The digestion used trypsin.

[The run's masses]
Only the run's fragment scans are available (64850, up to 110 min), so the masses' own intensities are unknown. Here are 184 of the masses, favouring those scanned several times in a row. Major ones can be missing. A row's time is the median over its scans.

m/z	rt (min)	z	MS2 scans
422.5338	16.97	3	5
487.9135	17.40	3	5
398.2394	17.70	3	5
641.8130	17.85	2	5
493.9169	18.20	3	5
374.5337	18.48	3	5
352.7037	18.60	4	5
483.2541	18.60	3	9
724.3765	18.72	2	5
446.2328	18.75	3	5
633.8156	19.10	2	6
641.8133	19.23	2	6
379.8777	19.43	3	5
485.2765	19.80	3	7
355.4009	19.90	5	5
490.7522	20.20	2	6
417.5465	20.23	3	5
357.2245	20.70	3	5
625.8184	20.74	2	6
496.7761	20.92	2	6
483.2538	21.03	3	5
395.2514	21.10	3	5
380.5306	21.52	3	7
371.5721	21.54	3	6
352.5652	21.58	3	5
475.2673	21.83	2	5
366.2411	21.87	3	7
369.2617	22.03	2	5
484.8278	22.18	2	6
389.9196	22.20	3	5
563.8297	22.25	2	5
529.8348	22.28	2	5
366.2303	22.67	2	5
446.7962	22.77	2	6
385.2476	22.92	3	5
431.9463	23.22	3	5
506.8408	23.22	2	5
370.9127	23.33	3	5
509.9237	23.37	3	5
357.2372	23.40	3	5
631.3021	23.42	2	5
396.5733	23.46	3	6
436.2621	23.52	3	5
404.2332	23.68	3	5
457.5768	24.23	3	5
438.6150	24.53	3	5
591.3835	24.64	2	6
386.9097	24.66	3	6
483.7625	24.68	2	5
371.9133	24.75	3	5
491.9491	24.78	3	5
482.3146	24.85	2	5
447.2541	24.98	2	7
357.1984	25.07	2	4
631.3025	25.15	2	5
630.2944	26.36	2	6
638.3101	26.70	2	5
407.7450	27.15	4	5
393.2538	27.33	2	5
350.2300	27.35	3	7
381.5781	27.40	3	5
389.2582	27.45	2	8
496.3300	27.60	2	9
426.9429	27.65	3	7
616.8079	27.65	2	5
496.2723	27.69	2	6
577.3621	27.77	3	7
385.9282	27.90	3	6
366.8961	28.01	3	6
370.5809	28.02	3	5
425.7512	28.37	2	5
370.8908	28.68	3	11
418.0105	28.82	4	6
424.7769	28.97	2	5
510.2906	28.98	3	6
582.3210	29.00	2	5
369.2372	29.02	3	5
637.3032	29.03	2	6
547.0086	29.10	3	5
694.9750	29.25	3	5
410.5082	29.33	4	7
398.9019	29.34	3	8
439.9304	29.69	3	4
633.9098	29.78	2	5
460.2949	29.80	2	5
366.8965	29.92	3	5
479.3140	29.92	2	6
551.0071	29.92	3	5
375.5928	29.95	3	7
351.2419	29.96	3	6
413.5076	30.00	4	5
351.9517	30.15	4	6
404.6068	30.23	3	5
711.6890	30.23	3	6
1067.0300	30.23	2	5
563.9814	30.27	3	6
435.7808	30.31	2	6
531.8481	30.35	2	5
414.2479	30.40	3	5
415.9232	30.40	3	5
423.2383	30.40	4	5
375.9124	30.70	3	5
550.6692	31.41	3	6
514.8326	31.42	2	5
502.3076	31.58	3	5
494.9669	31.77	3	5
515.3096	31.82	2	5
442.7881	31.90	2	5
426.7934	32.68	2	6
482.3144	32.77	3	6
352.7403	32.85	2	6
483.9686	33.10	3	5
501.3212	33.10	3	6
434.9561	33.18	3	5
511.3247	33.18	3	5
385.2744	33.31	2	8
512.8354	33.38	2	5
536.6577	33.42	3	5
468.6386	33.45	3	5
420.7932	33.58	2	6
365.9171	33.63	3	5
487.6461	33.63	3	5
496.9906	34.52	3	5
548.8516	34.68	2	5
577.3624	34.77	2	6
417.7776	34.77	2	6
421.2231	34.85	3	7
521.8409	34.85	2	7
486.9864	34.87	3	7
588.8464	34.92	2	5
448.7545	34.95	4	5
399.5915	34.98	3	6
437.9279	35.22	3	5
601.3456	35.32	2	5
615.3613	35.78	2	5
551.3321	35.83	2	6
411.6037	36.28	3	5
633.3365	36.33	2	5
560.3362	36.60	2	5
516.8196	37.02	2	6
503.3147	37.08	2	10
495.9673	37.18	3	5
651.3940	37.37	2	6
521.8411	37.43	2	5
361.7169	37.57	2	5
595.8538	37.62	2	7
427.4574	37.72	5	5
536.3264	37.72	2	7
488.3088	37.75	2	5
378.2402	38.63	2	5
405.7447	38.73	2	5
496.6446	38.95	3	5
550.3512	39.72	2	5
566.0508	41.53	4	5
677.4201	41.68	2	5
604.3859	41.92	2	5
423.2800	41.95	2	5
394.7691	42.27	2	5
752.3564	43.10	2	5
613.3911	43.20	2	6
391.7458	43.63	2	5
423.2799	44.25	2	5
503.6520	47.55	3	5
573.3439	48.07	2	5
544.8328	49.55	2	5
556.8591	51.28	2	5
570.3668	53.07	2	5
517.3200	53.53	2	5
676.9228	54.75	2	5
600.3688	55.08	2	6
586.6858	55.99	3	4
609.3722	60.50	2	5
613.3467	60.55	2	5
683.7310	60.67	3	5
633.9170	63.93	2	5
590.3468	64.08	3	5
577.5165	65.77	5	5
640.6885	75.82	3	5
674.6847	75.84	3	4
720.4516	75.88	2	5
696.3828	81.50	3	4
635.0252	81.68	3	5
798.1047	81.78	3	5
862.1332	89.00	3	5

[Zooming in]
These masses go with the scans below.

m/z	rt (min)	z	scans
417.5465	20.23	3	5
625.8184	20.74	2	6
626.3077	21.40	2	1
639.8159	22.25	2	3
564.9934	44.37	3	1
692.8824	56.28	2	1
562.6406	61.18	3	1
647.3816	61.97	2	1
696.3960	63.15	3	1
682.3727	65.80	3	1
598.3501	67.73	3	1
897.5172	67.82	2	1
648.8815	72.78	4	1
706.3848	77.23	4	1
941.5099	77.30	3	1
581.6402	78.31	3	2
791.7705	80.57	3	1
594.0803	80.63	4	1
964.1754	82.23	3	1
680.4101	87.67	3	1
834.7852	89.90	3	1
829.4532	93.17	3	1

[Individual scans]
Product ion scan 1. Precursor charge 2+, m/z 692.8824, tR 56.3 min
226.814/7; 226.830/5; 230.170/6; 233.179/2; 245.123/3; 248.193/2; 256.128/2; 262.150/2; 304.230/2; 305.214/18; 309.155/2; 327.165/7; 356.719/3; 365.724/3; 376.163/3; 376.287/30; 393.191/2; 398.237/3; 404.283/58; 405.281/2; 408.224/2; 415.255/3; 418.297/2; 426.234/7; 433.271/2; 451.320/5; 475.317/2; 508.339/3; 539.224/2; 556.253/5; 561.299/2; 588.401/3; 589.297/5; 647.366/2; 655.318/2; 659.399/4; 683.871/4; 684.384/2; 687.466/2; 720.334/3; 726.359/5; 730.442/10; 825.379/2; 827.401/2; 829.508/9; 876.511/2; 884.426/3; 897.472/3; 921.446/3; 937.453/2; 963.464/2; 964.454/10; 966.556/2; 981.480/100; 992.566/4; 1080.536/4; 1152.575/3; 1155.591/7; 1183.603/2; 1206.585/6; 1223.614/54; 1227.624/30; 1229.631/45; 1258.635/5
Match: [TMTpro]-VPGTAVYMSR
P(correct): 99%
Fragment assignments: 245.12 (y2-NH3) | 256.13 (int(PGT)) | 262.15 (y2) | 305.21 (whole tag) | 327.17 (int(PGTA)) | 376.16 (y3-NH3) | 376.29 (a1) | 393.19 (y3) | 404.28 (b1) | 426.23 (int(PGTAV)) | 539.22 (y4-NH3) | 556.25 (y4) | 589.30 (int(PGTAVY)) | 655.32 (y5) | 659.40 (b4) | 683.87 (precursor-H2O 2+) | 726.36 (y6) | 730.44 (b5) | 827.40 (y7) | 829.51 (b6) | 884.43 (y8) | 963.46 (y9-H2O) | 964.45 (y9-NH3) | 981.48 (y9) | 992.57 (b7)

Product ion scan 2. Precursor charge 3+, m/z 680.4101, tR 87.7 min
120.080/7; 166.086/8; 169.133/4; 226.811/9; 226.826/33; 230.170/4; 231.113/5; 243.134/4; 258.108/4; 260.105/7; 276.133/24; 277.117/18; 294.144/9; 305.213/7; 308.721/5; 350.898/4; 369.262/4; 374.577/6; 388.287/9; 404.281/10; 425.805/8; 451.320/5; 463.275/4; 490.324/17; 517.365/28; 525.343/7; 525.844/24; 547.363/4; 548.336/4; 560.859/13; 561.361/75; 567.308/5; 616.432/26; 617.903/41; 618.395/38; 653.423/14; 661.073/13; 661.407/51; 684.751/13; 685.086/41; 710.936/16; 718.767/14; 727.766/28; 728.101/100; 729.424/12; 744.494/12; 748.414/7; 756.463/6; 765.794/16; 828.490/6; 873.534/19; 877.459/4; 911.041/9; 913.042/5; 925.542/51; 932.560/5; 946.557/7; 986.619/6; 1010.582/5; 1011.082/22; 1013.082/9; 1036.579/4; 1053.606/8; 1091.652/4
Match: [TMTpro]-VLVQELQPVEAQILR
P(correct): 99%
Fragment assignments: 305.21 (whole tag) | 404.28 (b1) | 463.28 (y8 2+) | 517.37 (b2) | 616.43 (b3) | 729.42 (y6) | 744.49 (b4) | 828.49 (y7) | 873.53 (b5) | 925.54 (y8) | 986.62 (b6) | 1036.58 (y9-NH3) | 1053.61 (y9)

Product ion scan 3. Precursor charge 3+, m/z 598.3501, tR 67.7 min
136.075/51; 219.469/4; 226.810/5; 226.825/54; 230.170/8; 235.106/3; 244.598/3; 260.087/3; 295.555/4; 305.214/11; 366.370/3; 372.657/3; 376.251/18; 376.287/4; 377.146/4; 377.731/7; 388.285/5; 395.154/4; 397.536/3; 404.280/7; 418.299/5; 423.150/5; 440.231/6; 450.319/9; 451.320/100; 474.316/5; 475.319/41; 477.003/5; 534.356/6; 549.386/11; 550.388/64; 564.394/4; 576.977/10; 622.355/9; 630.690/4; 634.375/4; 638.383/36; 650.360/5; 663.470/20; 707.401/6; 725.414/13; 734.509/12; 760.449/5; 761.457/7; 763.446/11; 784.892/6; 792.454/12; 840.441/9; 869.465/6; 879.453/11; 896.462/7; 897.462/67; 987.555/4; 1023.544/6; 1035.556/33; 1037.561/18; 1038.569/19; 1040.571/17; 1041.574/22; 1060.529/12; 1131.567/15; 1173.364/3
Match: [TMTpro]-AVYSNGYALVK[TMTpro]
P(correct): 99%
Fragment assignments: 136.08 (Y immonium) | 235.11 (int(YA)) | 305.21 (whole tag) | 376.25 (b1) | 451.32 (y1) | 475.32 (b2) | 550.39 (y2) | 638.38 (b3) | 663.47 (y3) | 707.40 (b4-H2O) | 725.41 (b4) | 734.51 (y4) | 879.45 (b6-NH3)

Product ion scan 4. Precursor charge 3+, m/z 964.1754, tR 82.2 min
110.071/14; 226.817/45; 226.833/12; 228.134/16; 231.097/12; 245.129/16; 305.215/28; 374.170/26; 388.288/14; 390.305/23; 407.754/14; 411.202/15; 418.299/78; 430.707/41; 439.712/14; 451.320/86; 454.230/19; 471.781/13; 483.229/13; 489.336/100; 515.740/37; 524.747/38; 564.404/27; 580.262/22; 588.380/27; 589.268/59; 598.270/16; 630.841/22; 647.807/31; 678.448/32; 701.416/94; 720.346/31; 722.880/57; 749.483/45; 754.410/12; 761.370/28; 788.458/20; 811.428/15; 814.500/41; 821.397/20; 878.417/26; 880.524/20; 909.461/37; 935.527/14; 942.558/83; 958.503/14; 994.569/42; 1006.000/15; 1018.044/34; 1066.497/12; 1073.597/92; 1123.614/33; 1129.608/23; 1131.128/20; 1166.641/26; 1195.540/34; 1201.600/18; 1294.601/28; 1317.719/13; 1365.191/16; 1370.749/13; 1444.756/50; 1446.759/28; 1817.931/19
Match: [TMTpro]-IAPDLQMPFEPSHENMANLK[TMTpro]
P(correct): 99%
Fragment assignments: 110.07 (H immonium) | 228.13 (int(NL)) | 245.13 (int(PF)) | 305.22 (whole tag) | 374.17 (int(PFE)) | 390.31 (a1) | 418.30 (b1) | 451.32 (y1) | 454.23 (int(PDLQ)) | 489.34 (b2) | 564.40 (y2) | 630.84 (y8 2+) | 678.45 (y3) | 701.42 (b4) | 722.88 (y10 2+) | 749.48 (y4) | 814.50 (b5) | 880.52 (y5) | 909.46 (y13 2+) | 942.56 (b6) | 958.50 (precursor-NH3 3+) | 994.57 (y6) | 1006.00 (b15 2+) | 1073.60 (b7) | 1123.61 (y7) | 1201.60 (y18 2+) | 1317.72 (b9) | 1444.76 (y10) | 1446.76 (b10) | 1817.93 (y13)
Probable second peptide in the scan: [TMTpro]-DANDTGSTEVQVALLTAQINHLQGHFAEHK[TMTpro] [z=4] - 588.38 (y2) | 720.35 (b4) | 788.46 (y4) | 821.40 (b5) | 878.42 (b6) | 935.53 (y5) | 1066.50 (b8) | 1129.61 (y7) | 1195.54 (b9) | 1294.60 (b10) | 1370.75 (y9)

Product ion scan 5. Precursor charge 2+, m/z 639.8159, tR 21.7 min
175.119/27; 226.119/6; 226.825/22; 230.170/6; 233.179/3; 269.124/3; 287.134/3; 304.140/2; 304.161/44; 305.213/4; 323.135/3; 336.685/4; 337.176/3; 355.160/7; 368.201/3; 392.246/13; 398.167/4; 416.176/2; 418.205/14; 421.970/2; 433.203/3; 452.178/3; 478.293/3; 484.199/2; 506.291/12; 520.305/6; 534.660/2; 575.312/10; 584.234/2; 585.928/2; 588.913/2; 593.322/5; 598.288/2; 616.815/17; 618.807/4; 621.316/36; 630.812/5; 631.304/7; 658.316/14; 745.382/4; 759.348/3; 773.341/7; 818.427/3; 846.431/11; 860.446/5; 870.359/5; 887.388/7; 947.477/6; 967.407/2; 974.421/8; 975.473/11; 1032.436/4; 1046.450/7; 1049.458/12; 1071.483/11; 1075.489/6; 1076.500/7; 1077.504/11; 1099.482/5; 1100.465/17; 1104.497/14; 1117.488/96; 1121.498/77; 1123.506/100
Match: [TMTpro]-SNS[Formyl]PQEER
P(correct): 90%
Fragment assignments: 175.12 (y1) | 287.13 (y2-NH3) | 304.16 (y2) | 305.21 (whole tag) | 355.16 (int(PQE)) | 392.25 (b1) | 416.18 (y3-NH3) | 433.20 (y3) | 478.29 (a2) | 506.29 (b2) | 593.32 (a3) | 621.32 (b3) | 630.81 (precursor-H2O 2+) | 631.30 (precursor-NH3 2+) | 658.32 (y5) | 773.34 (y6) | 818.43 (a5) | 846.43 (b5) | 870.36 (y7-NH3) | 887.39 (y7) | 947.48 (a6) | 975.47 (b6)

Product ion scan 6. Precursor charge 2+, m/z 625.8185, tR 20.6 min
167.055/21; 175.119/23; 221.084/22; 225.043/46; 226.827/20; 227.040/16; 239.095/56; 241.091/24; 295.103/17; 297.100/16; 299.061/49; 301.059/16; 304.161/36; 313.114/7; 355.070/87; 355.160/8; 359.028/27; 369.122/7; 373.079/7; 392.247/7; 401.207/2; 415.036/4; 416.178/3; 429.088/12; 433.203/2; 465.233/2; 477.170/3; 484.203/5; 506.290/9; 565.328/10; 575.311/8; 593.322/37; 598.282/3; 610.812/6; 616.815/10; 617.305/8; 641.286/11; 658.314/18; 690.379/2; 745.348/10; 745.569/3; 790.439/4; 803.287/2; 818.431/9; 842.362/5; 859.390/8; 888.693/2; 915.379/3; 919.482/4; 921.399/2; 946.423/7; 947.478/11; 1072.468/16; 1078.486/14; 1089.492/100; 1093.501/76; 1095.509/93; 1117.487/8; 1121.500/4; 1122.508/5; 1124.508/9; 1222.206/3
Relative to scan 5, the neutral mass is about 27.99 Da lighter. Shared peaks include scan 5's b1, b2, y1, y2, y3 and y5. Shifted by that mass: scan 5's b3 to 593.32, b5 to 818.43, b6 to 947.48, y6 to 745.35, y7 to 859.39.
Match: [TMTpro]-SNSPQEER
P(correct): 99%
Fragment assignments: 175.12 (y1) | 304.16 (y2) | 355.16 (int(PQE)) | 392.25 (b1) | 416.18 (y3-NH3) | 433.20 (y3) | 484.20 (int(PQEE)) | 506.29 (b2) | 565.33 (a3) | 575.31 (b3-H2O) | 593.32 (b3) | 616.82 (precursor-H2O 2+) | 617.31 (precursor-NH3 2+) | 641.29 (y5-NH3) | 658.31 (y5) | 690.38 (b4) | 745.35 (y6) | 790.44 (a5) | 818.43 (b5) | 842.36 (y7-NH3) | 859.39 (y7) | 919.48 (a6) | 947.48 (b6)

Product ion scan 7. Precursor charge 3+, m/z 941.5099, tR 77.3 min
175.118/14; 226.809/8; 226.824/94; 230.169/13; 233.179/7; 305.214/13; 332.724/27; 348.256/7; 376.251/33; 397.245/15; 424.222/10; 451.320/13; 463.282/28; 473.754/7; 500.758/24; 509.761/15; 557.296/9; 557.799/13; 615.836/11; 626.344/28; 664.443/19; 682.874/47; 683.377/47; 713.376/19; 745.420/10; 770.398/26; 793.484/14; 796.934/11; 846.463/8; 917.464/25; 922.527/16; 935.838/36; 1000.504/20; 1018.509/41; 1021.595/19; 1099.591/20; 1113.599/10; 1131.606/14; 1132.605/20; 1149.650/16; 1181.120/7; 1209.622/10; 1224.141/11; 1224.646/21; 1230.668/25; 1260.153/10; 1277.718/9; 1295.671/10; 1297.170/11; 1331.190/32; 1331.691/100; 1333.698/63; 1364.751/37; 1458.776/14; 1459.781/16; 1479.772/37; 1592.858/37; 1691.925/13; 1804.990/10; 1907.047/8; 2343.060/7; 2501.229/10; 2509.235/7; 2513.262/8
Match: [TMTpro]-ASYSGFTLVLDSQQVEEGK[TMTpro]R
P(correct): 99%
Fragment assignments: 175.12 (y1) | 305.21 (whole tag) | 332.72 (y3 2+) | 348.26 (a1) | 376.25 (b1) | 397.25 (y4 2+) | 463.28 (b2) | 626.34 (b3) | 664.44 (y3) | 682.87 (y9 2+) | 683.38 (y9 2+ isotope) | 713.38 (b4) | 770.40 (b5) | 793.48 (y4) | 796.93 (y11 2+) | 846.46 (y12 2+) | 917.46 (b6) | 922.53 (y5) | 935.84 (precursor-NH3 3+) | 1000.50 (b7-H2O) | 1018.51 (b7) | 1021.60 (y6) | 1113.60 (b8-H2O) | 1131.61 (b8) | 1149.65 (y7) | 1224.14 (y19 2+) | 1224.65 (y19 2+ isotope) | 1230.67 (b9) | 1277.72 (y8) | 1364.75 (y9) | 1458.78 (b11) | 1459.78 (b11 isotope) | 1479.77 (y10) | 1592.86 (y11) | 1691.93 (y12) | 1804.99 (y13)

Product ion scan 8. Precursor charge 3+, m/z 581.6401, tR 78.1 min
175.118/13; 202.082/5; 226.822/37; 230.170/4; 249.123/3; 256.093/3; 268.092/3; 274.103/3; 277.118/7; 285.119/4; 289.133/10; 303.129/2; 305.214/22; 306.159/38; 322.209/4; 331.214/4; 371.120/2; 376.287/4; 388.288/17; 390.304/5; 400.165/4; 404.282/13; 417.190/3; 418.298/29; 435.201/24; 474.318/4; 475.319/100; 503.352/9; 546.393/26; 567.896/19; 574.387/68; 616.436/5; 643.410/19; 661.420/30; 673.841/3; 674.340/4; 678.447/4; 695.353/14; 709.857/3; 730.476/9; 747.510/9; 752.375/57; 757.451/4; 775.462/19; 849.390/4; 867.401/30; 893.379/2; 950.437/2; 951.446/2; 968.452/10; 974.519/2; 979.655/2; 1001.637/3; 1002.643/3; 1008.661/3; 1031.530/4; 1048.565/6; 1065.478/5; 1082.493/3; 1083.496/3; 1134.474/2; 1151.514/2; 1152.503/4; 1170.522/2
Match: [TMTpro]-LGVSNTDGLFEMR
P(correct): 99%
Fragment assignments: 175.12 (y1) | 202.08 (int(SN)) | 249.12 (int(FE-CO)) | 256.09 (int(TDG-H2O)) | 274.10 (int(TDG)) | 277.12 (int(FE)) | 285.12 (int(SNT-H2O)) | 289.13 (y2-NH3) | 303.13 (int(SNT)) | 305.21 (whole tag) | 306.16 (y2) | 390.30 (a1) | 417.19 (y3-H2O) | 418.30 (b1) | 435.20 (y3) | 475.32 (b2) | 546.39 (a3) | 574.39 (b3) | 643.41 (b4-H2O) | 661.42 (b4) | 695.35 (y5) | 752.38 (y6) | 757.45 (b5-H2O) | 775.46 (b5) | 849.39 (y7-H2O) | 867.40 (y7) | 950.44 (y8-H2O) | 951.45 (y8-H2O isotope) | 968.45 (y8) | 974.52 (b7-NH3) | 1031.53 (b8-NH3) | 1048.57 (b8) | 1082.49 (y9) | 1083.50 (y9 isotope) | 1151.51 (y10-H2O) | 1152.50 (y10-NH3)

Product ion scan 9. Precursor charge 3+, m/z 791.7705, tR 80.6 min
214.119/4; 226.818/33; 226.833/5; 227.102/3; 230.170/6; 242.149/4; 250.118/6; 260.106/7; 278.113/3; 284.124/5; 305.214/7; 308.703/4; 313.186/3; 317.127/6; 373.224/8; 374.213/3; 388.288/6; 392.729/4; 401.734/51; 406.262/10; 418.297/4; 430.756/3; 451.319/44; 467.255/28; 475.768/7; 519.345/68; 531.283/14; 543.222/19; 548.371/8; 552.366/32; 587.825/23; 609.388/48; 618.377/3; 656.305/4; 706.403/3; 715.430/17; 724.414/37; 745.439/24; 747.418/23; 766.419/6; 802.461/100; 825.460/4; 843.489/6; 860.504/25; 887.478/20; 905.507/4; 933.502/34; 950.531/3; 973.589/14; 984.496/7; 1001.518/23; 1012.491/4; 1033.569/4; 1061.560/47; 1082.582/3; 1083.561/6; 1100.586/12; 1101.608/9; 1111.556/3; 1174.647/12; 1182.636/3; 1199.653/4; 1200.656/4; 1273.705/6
Match: [TMTpro]-TLPEGMQIVVNYDGTK[TMTpro]
P(correct): 99%
Fragment assignments: 214.12 (int(VN)) | 227.10 (int(PE)) | 242.15 (int(QI)) | 250.12 (int(NY-CO)) | 260.11 (int(MQ)) | 278.11 (int(NY)) | 284.12 (int(PEG)) | 305.21 (whole tag) | 313.19 (int(VVN)) | 317.13 (int(GMQ)) | 406.26 (b1) | 451.32 (y1) | 519.35 (b2) | 543.22 (int(PEGMQ)) | 552.37 (y2) | 609.39 (y3) | 656.31 (int(PEGMQI)) | 706.40 (y4-H2O) | 724.41 (y4) | 745.44 (b4) | 802.46 (b5) | 887.48 (y5) | 905.51 (a6) | 933.50 (b6) | 984.50 (y6-NH3) | 1001.52 (y6) | 1033.57 (a7) | 1061.56 (b7) | 1082.58 (y7-H2O) | 1083.56 (y7-NH3) | 1100.59 (y7) | 1174.65 (b8) | 1182.64 (y8-NH3) | 1199.65 (y8) | 1200.66 (y8 isotope) | 1273.71 (b9)

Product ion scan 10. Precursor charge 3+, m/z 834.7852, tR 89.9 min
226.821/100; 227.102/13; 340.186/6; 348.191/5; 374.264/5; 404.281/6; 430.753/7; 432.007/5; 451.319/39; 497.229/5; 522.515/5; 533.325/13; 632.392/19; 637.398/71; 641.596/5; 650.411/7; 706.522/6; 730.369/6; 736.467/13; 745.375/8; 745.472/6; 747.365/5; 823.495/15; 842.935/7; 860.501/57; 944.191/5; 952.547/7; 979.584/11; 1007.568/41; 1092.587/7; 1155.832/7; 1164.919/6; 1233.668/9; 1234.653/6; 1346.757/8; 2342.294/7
Match: [TMTpro]-VEVLDFPELGM[Oxidation]ESVWK[TMTpro]
P(correct): 99%
Fragment assignments: 227.10 (int(PE)) | 340.19 (int(PEL)) | 404.28 (b1) | 451.32 (y1) | 533.33 (b2) | 632.39 (b3) | 637.40 (y2) | 736.47 (y3) | 745.47 (b4) | 823.50 (y4) | 860.50 (b5) | 952.55 (y5) | 1007.57 (b6) | 1233.67 (b8) | 1346.76 (b9)

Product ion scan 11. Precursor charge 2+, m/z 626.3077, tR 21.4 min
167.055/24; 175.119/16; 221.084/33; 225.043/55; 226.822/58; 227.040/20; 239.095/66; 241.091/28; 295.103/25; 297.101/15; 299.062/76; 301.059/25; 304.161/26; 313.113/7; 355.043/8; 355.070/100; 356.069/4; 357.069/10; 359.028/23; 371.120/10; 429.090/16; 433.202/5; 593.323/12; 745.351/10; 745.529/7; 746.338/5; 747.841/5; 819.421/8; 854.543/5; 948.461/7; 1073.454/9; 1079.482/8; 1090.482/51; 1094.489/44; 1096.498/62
Compared with scan 6, this peptide measures about 0.98 Da heavier. Recurring here: scan 6's b3, y1, y2 and y3. Moved by the same mass: that scan's b5 to 819.42, b6 to 948.46, y6 to 746.34.
Match: [TMTpro]-SNSPQ[Deamidated]EER
P(correct): 70%
Also possible: none of these 30%
Fragment assignments: 175.12 (y1) | 304.16 (y2) | 433.20 (y3) | 593.32 (b3) | 746.34 (y6) | 819.42 (b5) | 948.46 (b6)

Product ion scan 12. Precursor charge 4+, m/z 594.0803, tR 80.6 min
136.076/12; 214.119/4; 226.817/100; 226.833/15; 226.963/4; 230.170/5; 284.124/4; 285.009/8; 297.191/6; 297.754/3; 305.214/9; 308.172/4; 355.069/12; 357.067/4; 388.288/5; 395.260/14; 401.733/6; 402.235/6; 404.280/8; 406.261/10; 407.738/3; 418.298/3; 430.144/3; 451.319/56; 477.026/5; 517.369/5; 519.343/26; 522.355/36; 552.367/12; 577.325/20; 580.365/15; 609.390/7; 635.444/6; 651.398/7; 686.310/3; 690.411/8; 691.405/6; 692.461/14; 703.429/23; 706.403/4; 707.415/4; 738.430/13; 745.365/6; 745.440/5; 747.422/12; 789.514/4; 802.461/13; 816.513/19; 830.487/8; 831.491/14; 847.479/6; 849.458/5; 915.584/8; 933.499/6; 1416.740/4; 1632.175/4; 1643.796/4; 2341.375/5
Same neutral mass as scan 9, at another charge and at about the same time. Recurring here: scan 9's b1, b2, b4, b5, b6, y1, y2 and y3.
Match: [TMTpro]-TLPEGMQIVVNYDGTK[TMTpro]
P(correct): 99%
Fragment assignments: 136.08 (Y immonium) | 284.12 (int(PEG)) | 305.21 (whole tag) | 406.26 (b1) | 451.32 (y1) | 519.34 (b2) | 552.37 (y2) | 609.39 (y3) | 706.40 (y4-H2O) | 745.44 (b4) | 802.46 (b5) | 933.50 (b6)

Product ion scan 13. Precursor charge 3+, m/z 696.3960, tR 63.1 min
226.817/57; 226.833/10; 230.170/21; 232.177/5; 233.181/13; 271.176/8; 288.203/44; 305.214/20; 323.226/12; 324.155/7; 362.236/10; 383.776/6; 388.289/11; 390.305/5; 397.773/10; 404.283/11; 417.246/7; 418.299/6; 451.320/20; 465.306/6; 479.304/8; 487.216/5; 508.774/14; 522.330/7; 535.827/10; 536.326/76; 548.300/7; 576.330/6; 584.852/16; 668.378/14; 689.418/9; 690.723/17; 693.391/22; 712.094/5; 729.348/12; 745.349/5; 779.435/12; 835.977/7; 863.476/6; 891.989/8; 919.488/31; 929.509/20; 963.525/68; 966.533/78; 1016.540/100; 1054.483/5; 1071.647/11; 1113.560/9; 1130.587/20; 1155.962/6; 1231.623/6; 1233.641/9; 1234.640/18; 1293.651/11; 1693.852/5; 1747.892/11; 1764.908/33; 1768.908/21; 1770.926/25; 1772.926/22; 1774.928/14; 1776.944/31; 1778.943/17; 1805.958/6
Match: [TMTpro]-GK[TMTpro]YNPPEYIELR
P(correct): 99%
Fragment assignments: 271.18 (y2-NH3) | 288.20 (y2) | 305.21 (whole tag) | 324.16 (int(PPE)) | 362.24 (b1) | 397.77 (b2 2+) | 417.25 (y3) | 479.30 (b3 2+) | 487.22 (int(PPEY)) | 508.77 (y8 2+) | 536.33 (b4 2+) | 584.85 (b5 2+) | 690.72 (precursor-NH3 3+) | 693.39 (y5) | 729.35 (int(PPEYIE)) | 779.44 (b8 2+) | 835.98 (b9 2+) | 863.48 (y11 2+) | 891.99 (b10-NH3 2+) | 919.49 (y7) | 1016.54 (y8) | 1071.65 (b4) | 1113.56 (y9-NH3) | 1130.59 (y9) | 1293.65 (y10)

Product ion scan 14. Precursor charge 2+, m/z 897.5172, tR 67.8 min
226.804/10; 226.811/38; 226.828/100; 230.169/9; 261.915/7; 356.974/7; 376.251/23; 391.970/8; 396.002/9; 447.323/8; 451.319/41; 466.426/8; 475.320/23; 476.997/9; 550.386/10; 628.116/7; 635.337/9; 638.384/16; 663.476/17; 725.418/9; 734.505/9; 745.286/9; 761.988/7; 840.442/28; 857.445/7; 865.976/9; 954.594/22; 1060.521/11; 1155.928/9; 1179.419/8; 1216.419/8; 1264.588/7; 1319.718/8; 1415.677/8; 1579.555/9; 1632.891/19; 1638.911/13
Against scan 3, the neutral mass is about 0.99 Da heavier. Recurring here: that scan's b1, b2, b3, b4, y1, y2, y3 and y4.
Match: [TMTpro]-AVYSN[Deamidated]GYALVK[TMTpro]
P(correct): 99%
Fragment assignments: 376.25 (b1) | 447.32 (a2) | 451.32 (y1) | 475.32 (b2) | 550.39 (y2) | 638.38 (b3) | 663.48 (y3) | 725.42 (b4) | 734.51 (y4) | 840.44 (b5) | 954.59 (y6) | 1060.52 (b7) | 1319.72 (y9)

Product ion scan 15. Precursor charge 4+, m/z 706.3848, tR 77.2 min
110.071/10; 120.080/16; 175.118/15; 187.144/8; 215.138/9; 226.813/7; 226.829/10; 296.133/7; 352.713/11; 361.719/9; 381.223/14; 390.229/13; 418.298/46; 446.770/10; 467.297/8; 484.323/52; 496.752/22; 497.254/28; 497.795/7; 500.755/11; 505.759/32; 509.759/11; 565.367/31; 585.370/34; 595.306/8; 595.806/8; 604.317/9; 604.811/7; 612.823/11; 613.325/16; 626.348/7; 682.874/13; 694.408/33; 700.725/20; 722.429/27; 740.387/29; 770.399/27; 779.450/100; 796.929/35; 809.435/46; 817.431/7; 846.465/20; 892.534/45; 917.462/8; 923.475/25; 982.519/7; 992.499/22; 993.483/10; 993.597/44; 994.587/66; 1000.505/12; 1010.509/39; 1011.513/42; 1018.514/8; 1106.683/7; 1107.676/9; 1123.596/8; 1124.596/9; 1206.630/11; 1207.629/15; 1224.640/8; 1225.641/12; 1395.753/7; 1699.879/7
The same neutral mass as scan 7, in a different charge state and at about the same time. Shared peaks include that scan's b3, b5, b6, b7, y1, y9 2+, y11 2+ and y12 2+.
Match: [TMTpro]-ASYSGFTLVLDSQQVEEGK[TMTpro]R
P(correct): 90%
Fragment assignments: 120.08 (F immonium) | 175.12 (y1) | 626.35 (b3) | 682.87 (y9 2+) | 740.39 (y10 2+) | 770.40 (b5) | 796.93 (y11 2+) | 846.47 (y12 2+) | 917.46 (b6) | 1000.51 (b7-H2O) | 1018.51 (b7)
Probable second peptide in the scan: [TMTpro]-IFEDNSLTIGHTPLVR [z=3] - 484.32 (y4) | 565.37 (b2) | 585.37 (y5) | 694.41 (b3) | 722.43 (y6) | 779.45 (y7) | 809.44 (b4) | 892.53 (y8) | 923.48 (b5) | 1010.51 (b6) | 1123.60 (b7) | 1224.64 (b8)

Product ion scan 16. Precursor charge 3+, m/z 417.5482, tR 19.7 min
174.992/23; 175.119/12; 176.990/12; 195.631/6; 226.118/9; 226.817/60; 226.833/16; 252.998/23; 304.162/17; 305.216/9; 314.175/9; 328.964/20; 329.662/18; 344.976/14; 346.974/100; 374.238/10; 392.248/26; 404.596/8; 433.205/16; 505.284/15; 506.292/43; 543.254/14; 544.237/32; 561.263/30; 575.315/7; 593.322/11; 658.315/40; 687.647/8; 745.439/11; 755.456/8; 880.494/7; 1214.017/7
Same neutral mass as scan 6, at another charge. Recurring here: scan 6's b1, b2, b3, y1, y2, y3 and y5.
Match: [TMTpro]-SNSPQEER
P(correct): 99%
Fragment assignments: 175.12 (y1) | 226.12 (int(PQ)) | 304.16 (y2) | 305.22 (whole tag) | 329.66 (y5 2+) | 392.25 (b1) | 433.21 (y3) | 506.29 (b2) | 543.25 (y4-H2O) | 544.24 (y4-NH3) | 561.26 (y4) | 575.32 (b3-H2O) | 593.32 (b3) | 658.32 (y5)

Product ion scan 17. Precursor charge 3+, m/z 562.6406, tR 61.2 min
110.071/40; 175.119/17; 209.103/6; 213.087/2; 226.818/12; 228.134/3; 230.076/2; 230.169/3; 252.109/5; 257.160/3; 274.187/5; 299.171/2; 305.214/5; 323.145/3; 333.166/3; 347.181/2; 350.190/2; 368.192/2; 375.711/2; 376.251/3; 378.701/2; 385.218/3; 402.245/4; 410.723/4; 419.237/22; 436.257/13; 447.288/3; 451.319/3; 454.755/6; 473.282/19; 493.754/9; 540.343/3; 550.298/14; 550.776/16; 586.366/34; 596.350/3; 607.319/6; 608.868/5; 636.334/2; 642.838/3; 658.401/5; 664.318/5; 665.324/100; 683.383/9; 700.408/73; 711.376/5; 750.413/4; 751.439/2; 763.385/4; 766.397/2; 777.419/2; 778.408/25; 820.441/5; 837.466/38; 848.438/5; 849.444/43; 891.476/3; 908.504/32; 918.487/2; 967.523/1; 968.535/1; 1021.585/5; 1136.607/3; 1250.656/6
Match: [TMTpro]-MNDIAHNLAQVR
P(correct): 99%
Fragment assignments: 110.07 (H immonium) | 175.12 (y1) | 209.10 (int(AH)) | 228.13 (int(NL)) | 230.08 (int(ND)) | 252.11 (int(HN)) | 257.16 (y2-NH3) | 274.19 (y2) | 299.17 (int(NLA)) | 305.21 (whole tag) | 323.15 (int(AHN)) | 385.22 (y3-NH3) | 402.25 (y3) | 410.72 (y7-NH3 2+) | 419.24 (y7 2+) | 436.26 (b1) | 454.76 (y8 2+) | 473.28 (y4) | 493.75 (b6 2+) | 550.30 (b2) | 550.78 (b7 2+) | 586.37 (y5) | 607.32 (b8 2+) | 642.84 (b9 2+) | 665.32 (b3) | 683.38 (y6-NH3) | 700.41 (y6) | 750.41 (a4) | 778.41 (b4) | 820.44 (y7-NH3) | 837.47 (y7) | 849.44 (b5) | 891.48 (y8-NH3) | 908.50 (y8) | 1021.59 (y9) | 1136.61 (y10) | 1250.66 (y11)

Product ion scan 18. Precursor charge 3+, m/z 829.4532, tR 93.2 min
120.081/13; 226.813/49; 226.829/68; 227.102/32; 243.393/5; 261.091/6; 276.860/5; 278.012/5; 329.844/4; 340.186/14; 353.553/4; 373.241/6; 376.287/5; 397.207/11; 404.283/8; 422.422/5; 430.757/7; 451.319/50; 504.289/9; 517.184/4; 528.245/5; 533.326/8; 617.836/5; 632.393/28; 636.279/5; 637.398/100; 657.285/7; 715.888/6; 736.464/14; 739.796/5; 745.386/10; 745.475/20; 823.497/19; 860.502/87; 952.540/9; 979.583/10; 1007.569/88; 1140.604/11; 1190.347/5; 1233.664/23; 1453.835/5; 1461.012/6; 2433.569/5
Compared with scan 10, the neutral mass is about 16.00 Da lighter. The peaks in common include that scan's b5, b6, b8, y1, y2, y3, y4 and y5.
Match: [TMTpro]-VEVLDFPELGMESVWK[TMTpro]
P(correct): 99%
Fragment assignments: 120.08 (F immonium) | 227.10 (int(PE)) | 261.09 (int(ME)) | 340.19 (int(PEL)) | 376.29 (a1) | 397.21 (int(PELG)) | 404.28 (b1) | 451.32 (y1) | 528.25 (int(PELGM)) | 533.33 (b2) | 632.39 (b3) | 637.40 (y2) | 657.29 (int(PELGME)) | 736.46 (y3) | 745.48 (b4) | 823.50 (y4) | 860.50 (b5) | 952.54 (y5) | 1007.57 (b6) | 1140.60 (y7) | 1233.66 (b8)

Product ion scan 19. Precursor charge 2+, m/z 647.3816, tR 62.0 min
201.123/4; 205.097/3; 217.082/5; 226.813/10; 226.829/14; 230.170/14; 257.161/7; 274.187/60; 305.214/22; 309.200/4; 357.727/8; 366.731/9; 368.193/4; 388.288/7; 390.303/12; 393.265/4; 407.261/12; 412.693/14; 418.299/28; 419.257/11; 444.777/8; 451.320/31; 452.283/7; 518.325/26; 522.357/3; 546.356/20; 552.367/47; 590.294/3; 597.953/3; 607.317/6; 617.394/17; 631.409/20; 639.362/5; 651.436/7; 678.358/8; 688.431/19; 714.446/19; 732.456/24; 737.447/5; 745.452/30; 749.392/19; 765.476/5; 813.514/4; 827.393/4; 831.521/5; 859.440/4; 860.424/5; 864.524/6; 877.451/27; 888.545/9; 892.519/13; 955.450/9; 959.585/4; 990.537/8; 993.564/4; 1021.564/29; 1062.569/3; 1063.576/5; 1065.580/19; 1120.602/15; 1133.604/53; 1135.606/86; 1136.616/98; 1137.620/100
Match: [TMTpro]-LQAAGFQVR
P(correct): 90%
Fragment assignments: 257.16 (y2-NH3) | 274.19 (y2) | 305.21 (whole tag) | 390.30 (a1) | 418.30 (b1) | 546.36 (b2) | 617.39 (b3) | 688.43 (b4) | 745.45 (b5) | 859.44 (y8-NH3) | 864.52 (a6) | 892.52 (b6)
Probable second peptide in the scan: [TMTpro]-NVLTVGASENVTK[TMTpro] [z=3] - 451.32 (y1) | 518.33 (b2) | 552.37 (y2) | 631.41 (b3) | 651.44 (y3) | 732.46 (b4) | 765.48 (y4) | 831.52 (b5) | 888.55 (b6) | 959.59 (b7)

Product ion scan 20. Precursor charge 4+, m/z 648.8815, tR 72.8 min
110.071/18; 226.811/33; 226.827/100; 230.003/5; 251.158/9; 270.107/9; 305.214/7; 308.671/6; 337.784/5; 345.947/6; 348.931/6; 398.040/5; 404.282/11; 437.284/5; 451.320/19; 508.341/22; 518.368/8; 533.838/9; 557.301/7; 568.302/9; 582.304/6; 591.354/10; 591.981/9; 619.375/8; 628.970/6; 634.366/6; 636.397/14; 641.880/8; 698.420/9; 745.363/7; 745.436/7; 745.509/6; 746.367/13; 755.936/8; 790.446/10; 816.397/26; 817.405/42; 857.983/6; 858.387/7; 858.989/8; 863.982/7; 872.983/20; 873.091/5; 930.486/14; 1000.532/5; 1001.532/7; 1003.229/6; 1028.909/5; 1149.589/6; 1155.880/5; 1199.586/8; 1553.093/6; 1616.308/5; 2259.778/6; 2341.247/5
Match: [TMTpro]-SEIK[TMTpro]DTIN[Deamidated]SFLVQGK[TMTpro]
P(correct): 90%
Fragment assignments: 305.21 (whole tag) | 451.32 (y1) | 508.34 (y2) | 533.84 (b4 2+) | 591.35 (b5 2+) | 619.38 (y3-NH3) | 634.37 (b3) | 636.40 (y3) | 641.88 (b6 2+) | 698.42 (b7 2+) | 755.94 (b8 2+) | 790.45 (b9-H2O 2+) | 863.98 (b10-H2O 2+) | 872.98 (b10 2+)

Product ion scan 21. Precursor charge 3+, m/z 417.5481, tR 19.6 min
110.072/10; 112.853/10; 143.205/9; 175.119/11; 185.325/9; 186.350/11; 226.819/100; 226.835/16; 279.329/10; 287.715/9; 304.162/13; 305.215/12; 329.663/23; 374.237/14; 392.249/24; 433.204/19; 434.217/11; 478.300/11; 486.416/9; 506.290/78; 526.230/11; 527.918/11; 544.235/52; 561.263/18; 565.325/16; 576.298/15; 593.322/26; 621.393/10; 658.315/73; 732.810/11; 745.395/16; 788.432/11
Same neutral mass as scan 6, at another charge. Shared peaks include that scan's b1, b2, b3, y1, y2, y3 and y5.
Match: [TMTpro]-SNSPQEER
P(correct): 99%
Fragment assignments: 175.12 (y1) | 304.16 (y2) | 305.22 (whole tag) | 329.66 (y5 2+) | 392.25 (b1) | 433.20 (y3) | 478.30 (a2) | 506.29 (b2) | 544.24 (y4-NH3) | 561.26 (y4) | 565.33 (a3) | 576.30 (b3-NH3) | 593.32 (b3) | 658.32 (y5)

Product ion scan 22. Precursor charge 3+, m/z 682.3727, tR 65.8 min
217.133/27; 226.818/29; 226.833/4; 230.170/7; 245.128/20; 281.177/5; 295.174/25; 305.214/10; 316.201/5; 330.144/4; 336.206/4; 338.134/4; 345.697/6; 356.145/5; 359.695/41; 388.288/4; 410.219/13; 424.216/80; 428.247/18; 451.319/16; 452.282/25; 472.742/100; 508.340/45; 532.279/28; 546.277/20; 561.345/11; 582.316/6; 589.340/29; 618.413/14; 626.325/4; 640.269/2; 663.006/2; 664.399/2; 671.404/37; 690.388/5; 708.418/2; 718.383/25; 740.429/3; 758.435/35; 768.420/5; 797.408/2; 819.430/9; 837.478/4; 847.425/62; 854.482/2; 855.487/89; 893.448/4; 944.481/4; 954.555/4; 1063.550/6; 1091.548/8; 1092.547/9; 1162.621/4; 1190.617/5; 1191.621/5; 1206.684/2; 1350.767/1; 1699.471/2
Match: [TMTpro]-FHEEPFVPSYGK[TMTpro]
P(correct): 99%
Fragment assignments: 217.13 (int(PF-CO)) | 245.13 (int(PF)) | 295.17 (b2 2+) | 305.21 (whole tag) | 336.21 (y3 2+) | 338.13 (int(EEP-H2O)) | 356.15 (int(EEP)) | 359.70 (b3 2+) | 424.22 (b4 2+) | 428.25 (y5 2+) | 451.32 (y1) | 452.28 (b1) | 472.74 (b5 2+) | 508.34 (y2) | 546.28 (b6 2+) | 561.35 (a2) | 589.34 (b2) | 671.40 (y3) | 690.39 (a3) | 718.38 (b3) | 740.43 (y4-H2O) | 758.44 (y4) | 797.41 (y11 2+) | 819.43 (a4) | 837.48 (y5-H2O) | 847.43 (b4) | 855.49 (y5) | 944.48 (b5) | 954.56 (y6) | 1063.55 (a6) | 1091.55 (b6) | 1092.55 (b6 isotope) | 1162.62 (a7) | 1190.62 (b7) | 1191.62 (b7 isotope)

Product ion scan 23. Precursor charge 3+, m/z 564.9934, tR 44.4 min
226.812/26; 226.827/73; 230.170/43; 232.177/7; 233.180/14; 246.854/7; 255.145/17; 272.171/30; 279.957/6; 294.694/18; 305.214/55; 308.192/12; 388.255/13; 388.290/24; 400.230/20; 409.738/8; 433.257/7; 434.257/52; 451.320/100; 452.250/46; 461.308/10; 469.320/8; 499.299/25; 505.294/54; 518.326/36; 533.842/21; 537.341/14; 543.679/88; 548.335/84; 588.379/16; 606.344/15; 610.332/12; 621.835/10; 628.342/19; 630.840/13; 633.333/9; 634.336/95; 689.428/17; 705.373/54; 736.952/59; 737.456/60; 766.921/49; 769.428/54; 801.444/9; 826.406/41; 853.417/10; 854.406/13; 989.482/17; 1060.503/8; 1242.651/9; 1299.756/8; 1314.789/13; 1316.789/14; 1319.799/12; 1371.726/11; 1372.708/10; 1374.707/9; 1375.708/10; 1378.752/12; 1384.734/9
Match: [TMTpro]-RVEEWTHK[TMTpro]
P(correct): 90%
Fragment assignments: 294.69 (y2 2+) | 305.21 (whole tag) | 409.74 (b4 2+) | 451.32 (y1) | 588.38 (y2) | 621.84 (b7 2+) | 689.43 (b3) | 801.44 (b4-NH3) | 1242.65 (b7)

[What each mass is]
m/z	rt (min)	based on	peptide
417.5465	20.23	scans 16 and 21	[TMTpro]-SNSPQEER
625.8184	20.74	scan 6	[TMTpro]-SNSPQEER
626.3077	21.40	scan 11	[TMTpro]-SNSPQ[Deamidated]EER (uncertain)
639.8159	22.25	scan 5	[TMTpro]-SNS[Formyl]PQEER
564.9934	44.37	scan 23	[TMTpro]-RVEEWTHK[TMTpro]
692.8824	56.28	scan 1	[TMTpro]-VPGTAVYMSR
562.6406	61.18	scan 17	[TMTpro]-MNDIAHNLAQVR
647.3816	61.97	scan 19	[TMTpro]-LQAAGFQVR
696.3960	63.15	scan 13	[TMTpro]-GK[TMTpro]YNPPEYIELR
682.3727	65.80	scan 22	[TMTpro]-FHEEPFVPSYGK[TMTpro]
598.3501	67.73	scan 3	[TMTpro]-AVYSNGYALVK[TMTpro]
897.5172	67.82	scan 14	[TMTpro]-AVYSN[Deamidated]GYALVK[TMTpro]
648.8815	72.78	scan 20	[TMTpro]-SEIK[TMTpro]DTIN[Deamidated]SFLVQGK[TMTpro]
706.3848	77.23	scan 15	[TMTpro]-ASYSGFTLVLDSQQVEEGK[TMTpro]R
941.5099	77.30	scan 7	[TMTpro]-ASYSGFTLVLDSQQVEEGK[TMTpro]R
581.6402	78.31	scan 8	[TMTpro]-LGVSNTDGLFEMR
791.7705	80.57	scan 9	[TMTpro]-TLPEGMQIVVNYDGTK[TMTpro]
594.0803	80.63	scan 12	[TMTpro]-TLPEGMQIVVNYDGTK[TMTpro]
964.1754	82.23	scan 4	[TMTpro]-IAPDLQMPFEPSHENMANLK[TMTpro]
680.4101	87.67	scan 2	[TMTpro]-VLVQELQPVEAQILR
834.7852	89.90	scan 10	[TMTpro]-VEVLDFPELGM[Oxidation]ESVWK[TMTpro]
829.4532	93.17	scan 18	[TMTpro]-VEVLDFPELGMESVWK[TMTpro]